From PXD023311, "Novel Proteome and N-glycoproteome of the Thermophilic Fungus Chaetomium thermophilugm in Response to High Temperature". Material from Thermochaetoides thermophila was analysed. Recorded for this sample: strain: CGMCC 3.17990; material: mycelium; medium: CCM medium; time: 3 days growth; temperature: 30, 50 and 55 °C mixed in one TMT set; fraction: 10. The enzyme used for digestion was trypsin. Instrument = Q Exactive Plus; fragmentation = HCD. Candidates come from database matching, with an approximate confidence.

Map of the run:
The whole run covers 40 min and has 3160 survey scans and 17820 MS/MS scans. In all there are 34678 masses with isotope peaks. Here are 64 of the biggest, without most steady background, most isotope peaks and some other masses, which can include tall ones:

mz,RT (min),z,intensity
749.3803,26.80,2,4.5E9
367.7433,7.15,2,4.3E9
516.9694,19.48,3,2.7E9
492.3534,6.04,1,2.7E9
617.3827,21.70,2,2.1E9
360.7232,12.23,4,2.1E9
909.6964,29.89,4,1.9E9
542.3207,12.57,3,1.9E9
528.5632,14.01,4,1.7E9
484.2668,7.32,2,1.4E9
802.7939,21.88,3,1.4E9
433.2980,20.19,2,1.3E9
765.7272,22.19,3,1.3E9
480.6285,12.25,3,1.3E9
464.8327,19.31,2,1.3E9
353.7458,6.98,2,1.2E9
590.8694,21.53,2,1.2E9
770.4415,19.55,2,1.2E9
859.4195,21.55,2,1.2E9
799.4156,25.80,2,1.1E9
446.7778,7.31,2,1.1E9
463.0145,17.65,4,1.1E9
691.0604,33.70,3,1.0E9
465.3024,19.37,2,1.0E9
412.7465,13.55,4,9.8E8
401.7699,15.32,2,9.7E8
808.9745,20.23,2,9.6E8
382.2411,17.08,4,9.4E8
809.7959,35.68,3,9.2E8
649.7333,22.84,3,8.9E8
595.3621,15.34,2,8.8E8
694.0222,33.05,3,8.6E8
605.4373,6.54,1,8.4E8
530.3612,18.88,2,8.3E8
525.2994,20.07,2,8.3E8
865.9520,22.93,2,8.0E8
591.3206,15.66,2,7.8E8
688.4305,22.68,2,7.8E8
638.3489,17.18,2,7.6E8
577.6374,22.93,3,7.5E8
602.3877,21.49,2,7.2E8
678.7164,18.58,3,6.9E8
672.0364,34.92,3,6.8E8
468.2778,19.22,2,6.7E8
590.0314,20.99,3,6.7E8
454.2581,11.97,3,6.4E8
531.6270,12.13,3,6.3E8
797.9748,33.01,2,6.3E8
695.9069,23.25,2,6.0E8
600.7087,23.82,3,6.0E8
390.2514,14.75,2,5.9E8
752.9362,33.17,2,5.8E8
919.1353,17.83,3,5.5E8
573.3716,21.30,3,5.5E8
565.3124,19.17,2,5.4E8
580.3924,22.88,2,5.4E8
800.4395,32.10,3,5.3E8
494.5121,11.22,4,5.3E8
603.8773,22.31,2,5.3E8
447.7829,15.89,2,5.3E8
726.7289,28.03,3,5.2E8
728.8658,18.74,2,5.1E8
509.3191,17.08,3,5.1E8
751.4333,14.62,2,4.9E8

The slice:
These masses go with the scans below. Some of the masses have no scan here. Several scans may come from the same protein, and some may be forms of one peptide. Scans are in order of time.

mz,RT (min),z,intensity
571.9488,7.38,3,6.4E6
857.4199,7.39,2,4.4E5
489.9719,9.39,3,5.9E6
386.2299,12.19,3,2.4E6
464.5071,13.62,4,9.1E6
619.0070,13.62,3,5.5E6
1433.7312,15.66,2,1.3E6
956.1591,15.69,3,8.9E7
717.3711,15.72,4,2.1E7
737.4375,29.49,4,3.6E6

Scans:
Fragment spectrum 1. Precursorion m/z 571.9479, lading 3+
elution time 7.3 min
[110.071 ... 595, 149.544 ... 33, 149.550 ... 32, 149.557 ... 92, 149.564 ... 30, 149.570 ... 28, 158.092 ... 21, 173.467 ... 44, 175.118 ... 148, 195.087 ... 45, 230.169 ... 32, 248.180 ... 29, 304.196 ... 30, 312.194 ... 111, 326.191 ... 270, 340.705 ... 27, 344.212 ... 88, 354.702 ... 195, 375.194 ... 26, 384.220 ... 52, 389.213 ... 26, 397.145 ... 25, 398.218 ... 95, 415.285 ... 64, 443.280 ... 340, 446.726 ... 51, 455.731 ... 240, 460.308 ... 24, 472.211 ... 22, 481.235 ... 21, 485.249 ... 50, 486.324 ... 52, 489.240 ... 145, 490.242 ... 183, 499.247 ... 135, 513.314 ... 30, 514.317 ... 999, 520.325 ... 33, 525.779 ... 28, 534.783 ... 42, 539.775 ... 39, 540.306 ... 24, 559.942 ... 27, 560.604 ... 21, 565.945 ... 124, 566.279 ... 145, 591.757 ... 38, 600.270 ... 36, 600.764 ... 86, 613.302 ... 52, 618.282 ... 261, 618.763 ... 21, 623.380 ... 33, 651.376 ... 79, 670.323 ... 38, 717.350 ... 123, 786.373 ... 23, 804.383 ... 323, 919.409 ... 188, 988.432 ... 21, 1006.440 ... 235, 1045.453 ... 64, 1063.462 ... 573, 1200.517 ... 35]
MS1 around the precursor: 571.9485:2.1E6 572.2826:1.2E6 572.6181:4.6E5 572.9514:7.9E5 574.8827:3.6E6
Top candidate: [+229.1629]-NVAHGSDSVENAER
ID confidence: almost certain
Could also be: none close
Source protein: Nucleoside diphosphate kinase (CTHT_0064950, G0SG41, Chaetomium thermophilum)
Assigned peaks:
- 175.118: y1
- 375.194: y3
- 489.240: y4
- 618.282: y5
- 717.350: y6
- 804.383: y7
- 919.409: y8
- 1006.440: y9
- 1063.462: y10
- 1200.517: y11
- 600.764: y11²⁺
- 344.212: b1
- 443.280: b2
- 514.317: b3
- 651.376: b4
- 326.191: b4²⁺
- 354.702: b5²⁺
- 398.218: b6²⁺
- 455.731: b7²⁺
- 499.247: b8²⁺
- 613.302: b10²⁺
- 670.323: b11²⁺
- 158.092: y1-NH3
- 472.211: y4-NH3
- 600.270: y5-H2O
- 786.373: y7-H2O
- 988.432: y9-H2O
- 1045.453: y10-H2O
- 591.757: y11-H2O²⁺
- 389.213: b6-H2O²⁺
- 446.726: b7-H2O²⁺
- 490.242: b8-H2O²⁺
- 539.775: b9-H2O²⁺
- 415.285: a2
- 486.324: a3
- 623.380: a4
- 565.945: precursor-H2O³⁺
- 566.279: precursor-NH3³⁺
- 195.087: internal HG
- 397.145: internal HGSD
- 110.071: imm. H
- 230.169: intact tag

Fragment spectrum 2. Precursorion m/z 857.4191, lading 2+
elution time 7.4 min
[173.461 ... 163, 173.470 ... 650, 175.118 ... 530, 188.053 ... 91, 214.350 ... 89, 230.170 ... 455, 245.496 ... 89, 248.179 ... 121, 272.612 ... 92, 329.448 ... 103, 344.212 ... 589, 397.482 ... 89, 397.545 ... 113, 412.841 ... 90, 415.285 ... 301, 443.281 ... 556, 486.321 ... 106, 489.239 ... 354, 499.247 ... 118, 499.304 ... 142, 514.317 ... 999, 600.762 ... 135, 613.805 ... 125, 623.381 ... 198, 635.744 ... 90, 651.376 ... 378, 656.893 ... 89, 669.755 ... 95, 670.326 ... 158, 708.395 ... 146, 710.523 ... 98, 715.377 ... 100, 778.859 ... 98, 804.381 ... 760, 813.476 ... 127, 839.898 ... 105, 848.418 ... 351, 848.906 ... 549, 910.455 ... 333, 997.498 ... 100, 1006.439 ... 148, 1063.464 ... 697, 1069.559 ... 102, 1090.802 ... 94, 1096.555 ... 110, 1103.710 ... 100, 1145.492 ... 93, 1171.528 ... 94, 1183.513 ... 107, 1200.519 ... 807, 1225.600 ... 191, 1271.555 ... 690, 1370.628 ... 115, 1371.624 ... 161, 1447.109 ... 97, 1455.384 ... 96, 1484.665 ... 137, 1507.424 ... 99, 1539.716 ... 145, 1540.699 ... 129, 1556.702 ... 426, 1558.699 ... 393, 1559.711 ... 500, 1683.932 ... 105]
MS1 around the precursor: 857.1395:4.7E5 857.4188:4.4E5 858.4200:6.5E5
Same neutral mass as scan 1, at another charge and at about the same time. Shared peaks include that scan's b11²⁺, y1, y4, y7, y9, y10, y11 and y11²⁺.
Top candidate: [+229.1629]-NVAHGSDSVENAER
ID confidence: almost certain
Could also be: none close
Source protein: Nucleoside diphosphate kinase (CTHT_0064950, G0SG41, Chaetomium thermophilum)
Assigned peaks:
- 175.118: y1
- 489.239: y4
- 804.381: y7
- 1006.439: y9
- 1063.464: y10
- 1200.519: y11
- 600.762: y11²⁺
- 1271.555: y12
- 1370.628: y13
- 344.212: b1
- 443.281: b2
- 514.317: b3
- 651.376: b4
- 708.395: b5
- 910.455: b7
- 499.247: b8²⁺
- 1096.555: b9
- 1225.600: b10
- 670.326: b11²⁺
- 1539.716: b13
- 415.285: a2
- 486.321: a3
- 623.381: a4
- 848.418: precursor-H2O²⁺
- 848.906: precursor-NH3²⁺
- 230.170: intact tag
- 1371.624: y13 isotope

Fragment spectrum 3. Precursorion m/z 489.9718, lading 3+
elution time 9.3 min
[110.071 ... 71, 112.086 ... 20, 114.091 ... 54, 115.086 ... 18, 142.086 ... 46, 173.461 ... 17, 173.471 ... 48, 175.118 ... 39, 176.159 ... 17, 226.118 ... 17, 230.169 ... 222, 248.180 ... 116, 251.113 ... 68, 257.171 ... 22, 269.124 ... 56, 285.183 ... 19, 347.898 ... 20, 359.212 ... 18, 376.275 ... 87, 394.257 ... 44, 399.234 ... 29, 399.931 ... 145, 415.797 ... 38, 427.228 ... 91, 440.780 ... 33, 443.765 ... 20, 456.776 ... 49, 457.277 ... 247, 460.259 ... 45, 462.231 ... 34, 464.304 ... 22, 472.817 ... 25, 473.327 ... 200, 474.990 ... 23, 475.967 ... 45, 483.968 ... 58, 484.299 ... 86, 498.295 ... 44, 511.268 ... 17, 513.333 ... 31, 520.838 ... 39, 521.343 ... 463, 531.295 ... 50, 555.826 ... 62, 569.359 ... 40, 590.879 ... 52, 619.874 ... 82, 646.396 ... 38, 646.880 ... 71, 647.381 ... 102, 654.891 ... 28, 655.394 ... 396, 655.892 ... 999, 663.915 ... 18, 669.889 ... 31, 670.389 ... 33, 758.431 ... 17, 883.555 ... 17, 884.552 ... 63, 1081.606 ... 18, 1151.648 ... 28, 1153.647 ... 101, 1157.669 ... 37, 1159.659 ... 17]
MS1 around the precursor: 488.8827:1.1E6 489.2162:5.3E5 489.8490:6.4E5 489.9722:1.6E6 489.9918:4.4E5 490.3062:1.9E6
Top candidate: [+42.0106]-VERPNK[+229.1629]PK[+229.1629]
ID confidence: almost certain
Could also be: none close
Source protein: Glucose-6-phosphate 1-epimerase (CTHT_0058850, G0SCY8, Chaetomium thermophilum)
Assigned peaks:
- 376.275: y1
- 473.327: y2
- 415.797: y3²⁺
- 472.817: y4²⁺
- 521.343: y5²⁺
- 347.898: y5³⁺
- 399.931: y6³⁺
- 663.915: y7²⁺
- 142.086: b1
- 427.228: b3
- 498.295: b6²⁺
- 464.304: y4-NH3²⁺
- 590.879: y6-NH3²⁺
- 114.091: a1
- 399.234: a3
- 483.968: precursor-H2O³⁺
- 484.299: precursor-NH3³⁺
- 569.359: internal PNK[+229.1629]
- 112.086: imm. R-NH3
- 230.169: intact tag

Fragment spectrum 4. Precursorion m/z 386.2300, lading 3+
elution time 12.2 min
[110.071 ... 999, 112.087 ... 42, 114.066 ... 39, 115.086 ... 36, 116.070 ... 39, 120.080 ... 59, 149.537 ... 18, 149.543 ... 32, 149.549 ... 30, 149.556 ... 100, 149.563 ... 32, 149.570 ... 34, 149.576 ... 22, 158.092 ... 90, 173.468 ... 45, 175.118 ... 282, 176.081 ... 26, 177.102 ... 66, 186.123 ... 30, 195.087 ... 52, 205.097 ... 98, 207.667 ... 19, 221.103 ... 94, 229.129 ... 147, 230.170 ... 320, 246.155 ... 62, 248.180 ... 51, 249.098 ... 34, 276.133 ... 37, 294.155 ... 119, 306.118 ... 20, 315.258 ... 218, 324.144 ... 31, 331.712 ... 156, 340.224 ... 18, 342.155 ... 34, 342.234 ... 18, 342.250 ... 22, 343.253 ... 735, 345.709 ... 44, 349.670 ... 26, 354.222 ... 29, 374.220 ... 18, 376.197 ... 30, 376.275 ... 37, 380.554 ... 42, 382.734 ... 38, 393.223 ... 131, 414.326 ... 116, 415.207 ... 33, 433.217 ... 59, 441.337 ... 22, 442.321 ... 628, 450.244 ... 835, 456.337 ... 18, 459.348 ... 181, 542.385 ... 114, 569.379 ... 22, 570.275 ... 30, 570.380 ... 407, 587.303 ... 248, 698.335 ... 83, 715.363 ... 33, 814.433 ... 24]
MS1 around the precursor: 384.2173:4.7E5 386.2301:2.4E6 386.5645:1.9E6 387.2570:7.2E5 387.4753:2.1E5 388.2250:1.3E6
Top candidate: [+229.1629]-LVQHGFAR
ID confidence: almost certain
Could also be: none close
Source protein: Glucose-6-phosphate 1-epimerase (CTHT_0058850, G0SCY8, Chaetomium thermophilum)
Assigned peaks:
- 175.118: y1
- 246.155: y2
- 393.223: y3
- 450.244: y4
- 587.303: y5
- 294.155: y5²⁺
- 715.363: y6
- 814.433: y7
- 343.253: b1
- 442.321: b2
- 570.380: b3
- 354.222: b4²⁺
- 382.734: b5²⁺
- 158.092: y1-NH3
- 229.129: y2-NH3
- 376.197: y3-NH3
- 433.217: y4-NH3
- 570.275: y5-NH3
- 698.335: y6-NH3
- 349.670: y6-NH3²⁺
- 345.709: b4-NH3²⁺
- 374.220: b5-NH3²⁺
- 315.258: a1
- 414.326: a2
- 542.385: a3
- 380.554: precursor-NH3³⁺
- 177.102: internal GF-CO
- 195.087: internal HG
- 205.097: internal GF
- 276.133: internal GFA
- 342.155: internal HGF
- 110.071: imm. H
- 112.087: imm. R-NH3
- 120.080: imm. F
- 230.170: intact tag

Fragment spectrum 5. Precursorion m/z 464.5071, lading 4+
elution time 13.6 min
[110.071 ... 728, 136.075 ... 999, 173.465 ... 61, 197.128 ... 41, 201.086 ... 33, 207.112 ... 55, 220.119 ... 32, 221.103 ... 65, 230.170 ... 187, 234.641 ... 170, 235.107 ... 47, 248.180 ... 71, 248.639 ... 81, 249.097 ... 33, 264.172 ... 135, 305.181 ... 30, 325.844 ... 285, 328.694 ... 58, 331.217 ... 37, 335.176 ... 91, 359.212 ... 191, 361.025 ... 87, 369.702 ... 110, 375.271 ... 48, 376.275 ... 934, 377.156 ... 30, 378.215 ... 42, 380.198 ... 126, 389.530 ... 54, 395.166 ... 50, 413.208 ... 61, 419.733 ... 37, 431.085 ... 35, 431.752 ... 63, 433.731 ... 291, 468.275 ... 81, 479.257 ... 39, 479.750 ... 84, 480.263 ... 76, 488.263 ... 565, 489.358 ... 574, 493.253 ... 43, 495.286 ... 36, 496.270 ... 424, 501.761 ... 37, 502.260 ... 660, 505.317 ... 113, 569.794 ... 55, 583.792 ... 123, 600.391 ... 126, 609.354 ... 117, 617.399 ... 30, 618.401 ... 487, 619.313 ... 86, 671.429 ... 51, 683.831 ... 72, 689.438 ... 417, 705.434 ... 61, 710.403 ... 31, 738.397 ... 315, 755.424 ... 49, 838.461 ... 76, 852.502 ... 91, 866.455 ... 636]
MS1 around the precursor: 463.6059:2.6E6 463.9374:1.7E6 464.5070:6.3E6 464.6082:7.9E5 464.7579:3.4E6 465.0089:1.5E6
Top candidate: [+229.1629]-EHLEQHYAELK[+229.1629]
ID confidence: almost certain
Could also be: none close
Source protein: Nucleoside diphosphate kinase (CTHT_0064950, G0SG41, Chaetomium thermophilum)
Assigned peaks:
- 376.275: y1
- 489.358: y2
- 618.401: y3
- 689.438: y4
- 852.502: y5
- 495.286: y6²⁺
- 359.212: b1
- 496.270: b2
- 248.639: b2²⁺
- 609.354: b3
- 305.181: b3²⁺
- 738.397: b4
- 369.702: b4²⁺
- 866.455: b5
- 433.731: b5²⁺
- 502.260: b6²⁺
- 335.176: b6³⁺
- 583.792: b7²⁺
- 389.530: b7³⁺
- 619.313: b8²⁺
- 413.208: b8³⁺
- 683.831: b9²⁺
- 600.391: y3-H2O
- 671.429: y4-H2O
- 493.253: b6-H2O²⁺
- 331.217: a1
- 468.275: a2
- 710.403: a4
- 838.461: a5
- 201.086: internal AE
- 207.112: internal YA-CO
- 235.107: internal YA
- 377.156: internal EQH-H2O
- 395.166: internal EQH
- 110.071: imm. H
- 136.075: imm. Y
- 230.170: intact tag

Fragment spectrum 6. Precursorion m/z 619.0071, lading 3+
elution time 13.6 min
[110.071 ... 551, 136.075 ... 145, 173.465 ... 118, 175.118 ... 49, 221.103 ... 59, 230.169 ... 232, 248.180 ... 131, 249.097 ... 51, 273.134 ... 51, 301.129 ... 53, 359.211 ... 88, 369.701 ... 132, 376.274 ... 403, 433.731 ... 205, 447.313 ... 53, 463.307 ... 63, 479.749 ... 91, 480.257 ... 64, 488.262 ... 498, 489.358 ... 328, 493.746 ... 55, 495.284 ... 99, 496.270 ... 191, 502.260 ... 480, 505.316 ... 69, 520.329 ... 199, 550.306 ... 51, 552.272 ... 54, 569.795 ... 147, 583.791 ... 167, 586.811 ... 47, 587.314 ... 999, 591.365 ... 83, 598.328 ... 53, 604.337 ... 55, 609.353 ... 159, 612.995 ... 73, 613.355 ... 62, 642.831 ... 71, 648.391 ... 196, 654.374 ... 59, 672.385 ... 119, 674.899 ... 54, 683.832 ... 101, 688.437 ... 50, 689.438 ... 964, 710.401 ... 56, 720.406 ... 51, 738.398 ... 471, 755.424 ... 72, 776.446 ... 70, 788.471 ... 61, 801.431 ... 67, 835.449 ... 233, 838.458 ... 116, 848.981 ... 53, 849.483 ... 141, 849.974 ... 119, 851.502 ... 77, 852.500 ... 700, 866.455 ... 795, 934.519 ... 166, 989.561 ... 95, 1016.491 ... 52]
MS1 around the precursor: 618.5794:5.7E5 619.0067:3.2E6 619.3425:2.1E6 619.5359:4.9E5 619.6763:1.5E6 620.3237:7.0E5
The same neutral mass as scan 5, in a different charge state and at about the same time. Recurring here: scan 5's b6²⁺, b7²⁺, b9²⁺, y1, y2, y4, y5 and y6²⁺.
Top candidate: [+229.1629]-EHLEQHYAELK[+229.1629]
ID confidence: almost certain
Could also be: none close
Source protein: Nucleoside diphosphate kinase (CTHT_0064950, G0SG41, Chaetomium thermophilum)
Assigned peaks:
- 376.274: y1
- 489.358: y2
- 689.438: y4
- 852.500: y5
- 989.561: y6
- 495.284: y6²⁺
- 359.211: b1
- 496.270: b2
- 609.353: b3
- 738.398: b4
- 369.701: b4²⁺
- 866.455: b5
- 433.731: b5²⁺
- 502.260: b6²⁺
- 583.791: b7²⁺
- 683.832: b9²⁺
- 550.306: y7-H2O²⁺
- 493.746: b6-NH3²⁺
- 710.401: a4
- 838.458: a5
- 273.134: internal HY-CO
- 301.129: internal HY
- 110.071: imm. H
- 136.075: imm. Y
- 230.169: intact tag

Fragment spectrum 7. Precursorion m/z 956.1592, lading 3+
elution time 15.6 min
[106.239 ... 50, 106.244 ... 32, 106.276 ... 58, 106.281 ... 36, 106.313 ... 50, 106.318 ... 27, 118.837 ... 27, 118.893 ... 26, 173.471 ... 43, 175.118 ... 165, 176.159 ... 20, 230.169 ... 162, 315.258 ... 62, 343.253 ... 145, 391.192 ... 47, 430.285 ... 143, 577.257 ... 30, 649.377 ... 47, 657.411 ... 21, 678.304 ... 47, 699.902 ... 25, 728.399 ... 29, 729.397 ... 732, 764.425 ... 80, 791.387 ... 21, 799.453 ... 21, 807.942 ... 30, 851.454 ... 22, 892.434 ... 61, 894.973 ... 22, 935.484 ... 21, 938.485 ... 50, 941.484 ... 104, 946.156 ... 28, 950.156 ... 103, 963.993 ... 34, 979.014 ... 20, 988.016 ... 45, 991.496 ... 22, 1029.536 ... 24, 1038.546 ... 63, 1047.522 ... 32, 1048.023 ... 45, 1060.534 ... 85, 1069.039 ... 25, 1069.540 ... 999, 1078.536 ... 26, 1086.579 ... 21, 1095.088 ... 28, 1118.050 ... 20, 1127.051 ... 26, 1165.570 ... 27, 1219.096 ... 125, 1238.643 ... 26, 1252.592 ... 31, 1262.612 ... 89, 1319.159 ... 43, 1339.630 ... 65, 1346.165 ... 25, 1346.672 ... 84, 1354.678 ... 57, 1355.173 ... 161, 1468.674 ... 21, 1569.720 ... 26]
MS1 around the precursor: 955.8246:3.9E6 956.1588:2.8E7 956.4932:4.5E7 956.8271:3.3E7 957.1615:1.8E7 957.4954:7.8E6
Top candidate: [+229.1629]-LSPSDPNK[+229.1629]TESSSSVTITGETDR
ID confidence: almost certain
Could also be: none close
Source protein: Glucose-6-phosphate 1-epimerase (CTHT_0058850, G0SCY8, Chaetomium thermophilum)
Assigned peaks:
- 175.118: y1
- 391.192: y3
- 577.257: y5
- 678.304: y6
- 791.387: y7
- 892.434: y8
- 991.496: y9
- 1078.536: y10
- 1165.570: y11
- 1252.592: y12
- 1339.630: y13
- 1468.674: y14
- 1569.720: y15
- 963.993: y16²⁺
- 1069.540: y18²⁺
- 1127.051: y19²⁺
- 1219.096: y21²⁺
- 1262.612: y22²⁺
- 343.253: b1
- 430.285: b2
- 729.397: b5
- 649.377: b8²⁺
- 699.902: b9²⁺
- 764.425: b10²⁺
- 807.942: b11²⁺
- 851.454: b12²⁺
- 894.973: b13²⁺
- 938.485: b14²⁺
- 988.016: b15²⁺
- 1038.546: b16²⁺
- 1095.088: b17²⁺
- 1238.643: b20²⁺
- 1346.672: b22²⁺
- 1060.534: y10-H2O
- 1118.050: y19-H2O²⁺
- 979.014: b15-H2O²⁺
- 1029.536: b16-H2O²⁺
- 1086.579: b17-NH3²⁺
- 315.258: a1
- 950.156: precursor-H2O³⁺
- 799.453: internal PNK[+229.1629]TE
- 230.169: intact tag

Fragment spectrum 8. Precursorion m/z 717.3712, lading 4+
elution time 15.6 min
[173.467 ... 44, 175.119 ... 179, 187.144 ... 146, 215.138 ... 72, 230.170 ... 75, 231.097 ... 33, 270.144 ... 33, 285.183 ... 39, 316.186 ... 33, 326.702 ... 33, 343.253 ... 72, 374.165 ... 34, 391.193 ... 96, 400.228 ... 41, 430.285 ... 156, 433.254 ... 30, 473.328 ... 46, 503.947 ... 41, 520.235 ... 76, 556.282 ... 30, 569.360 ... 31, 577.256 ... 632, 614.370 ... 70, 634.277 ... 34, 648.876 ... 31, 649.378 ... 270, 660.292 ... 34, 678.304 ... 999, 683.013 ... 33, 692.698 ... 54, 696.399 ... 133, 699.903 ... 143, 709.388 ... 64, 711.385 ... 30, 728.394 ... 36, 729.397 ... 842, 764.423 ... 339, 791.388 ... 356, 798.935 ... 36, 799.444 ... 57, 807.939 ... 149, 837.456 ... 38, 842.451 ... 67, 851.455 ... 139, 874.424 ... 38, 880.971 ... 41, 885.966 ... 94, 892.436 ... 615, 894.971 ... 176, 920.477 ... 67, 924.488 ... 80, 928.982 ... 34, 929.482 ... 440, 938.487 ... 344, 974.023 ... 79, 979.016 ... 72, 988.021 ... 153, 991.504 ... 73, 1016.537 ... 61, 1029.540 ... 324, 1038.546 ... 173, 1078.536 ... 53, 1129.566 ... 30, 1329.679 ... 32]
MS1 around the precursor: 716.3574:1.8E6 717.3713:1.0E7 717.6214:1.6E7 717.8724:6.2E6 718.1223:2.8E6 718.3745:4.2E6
The same neutral mass as scan 7, at another charge and at about the same time. The peaks in common include that scan's y1, y3, y5, y6, y7, y8, y9 and y10.
Top candidate: [+229.1629]-LSPSDPNK[+229.1629]TESSSSVTITGETDR
ID confidence: almost certain
Could also be: none close
Source protein: Glucose-6-phosphate 1-epimerase (CTHT_0058850, G0SCY8, Chaetomium thermophilum)
Assigned peaks:
- 175.119: y1
- 391.193: y3
- 520.235: y4
- 577.256: y5
- 678.304: y6
- 791.388: y7
- 892.436: y8
- 991.504: y9
- 1078.536: y10
- 343.253: b1
- 430.285: b2
- 614.370: b4
- 729.397: b5
- 649.378: b8²⁺
- 699.903: b9²⁺
- 764.423: b10²⁺
- 807.939: b11²⁺
- 851.455: b12²⁺
- 894.971: b13²⁺
- 938.487: b14²⁺
- 988.021: b15²⁺
- 1038.546: b16²⁺
- 374.165: y3-NH3
- 660.292: y6-H2O
- 874.424: y8-H2O
- 711.385: b5-H2O
- 798.935: b11-H2O²⁺
- 842.451: b12-H2O²⁺
- 885.966: b13-H2O²⁺
- 929.482: b14-H2O²⁺
- 979.016: b15-H2O²⁺
- 1029.540: b16-H2O²⁺
- 187.144: internal TI-CO
- 215.138: internal TI
- 231.097: internal TE
- 316.186: internal TIT
- 569.360: internal PNK[+229.1629]
- 230.170: intact tag
- 799.444: b11-H2O²⁺ isotope

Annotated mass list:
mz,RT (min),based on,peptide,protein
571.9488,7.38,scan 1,[+229.1629]-NVAHGSDSVENAER,Nucleoside diphosphate kinase (G0SG41)
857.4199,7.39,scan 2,[+229.1629]-NVAHGSDSVENAER,Nucleoside diphosphate kinase (G0SG41)
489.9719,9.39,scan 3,[+42.0106]-VERPNK[+229.1629]PK[+229.1629],Glucose-6-phosphate 1-epimerase (G0SCY8)
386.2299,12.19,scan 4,[+229.1629]-LVQHGFAR,Glucose-6-phosphate 1-epimerase (G0SCY8)
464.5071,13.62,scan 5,[+229.1629]-EHLEQHYAELK[+229.1629],Nucleoside diphosphate kinase (G0SG41)
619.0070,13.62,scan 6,[+229.1629]-EHLEQHYAELK[+229.1629],Nucleoside diphosphate kinase (G0SG41)
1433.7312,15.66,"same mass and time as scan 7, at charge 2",[+229.1629]-LSPSDPNK[+229.1629]TESSSSVTITGETDR,Glucose-6-phosphate 1-epimerase (G0SCY8)
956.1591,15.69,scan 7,[+229.1629]-LSPSDPNK[+229.1629]TESSSSVTITGETDR,Glucose-6-phosphate 1-epimerase (G0SCY8)
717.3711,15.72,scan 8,[+229.1629]-LSPSDPNK[+229.1629]TESSSSVTITGETDR,Glucose-6-phosphate 1-epimerase (G0SCY8)
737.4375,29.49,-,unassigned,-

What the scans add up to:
- Scans 1, 2, 5 and 6: 2 peptides of Nucleoside diphosphate kinase (CTHT_0064950, G0SG41, Chaetomium thermophilum). These scans cover residues 46-56 and 115-128 of its 152 residues.
- Scans 3, 4, 7 and 8: 3 peptides of Glucose-6-phosphate 1-epimerase (CTHT_0058850, G0SCY8, Chaetomium thermophilum). These scans cover residues 2-9, 102-109 and 214-236 of its 335 residues.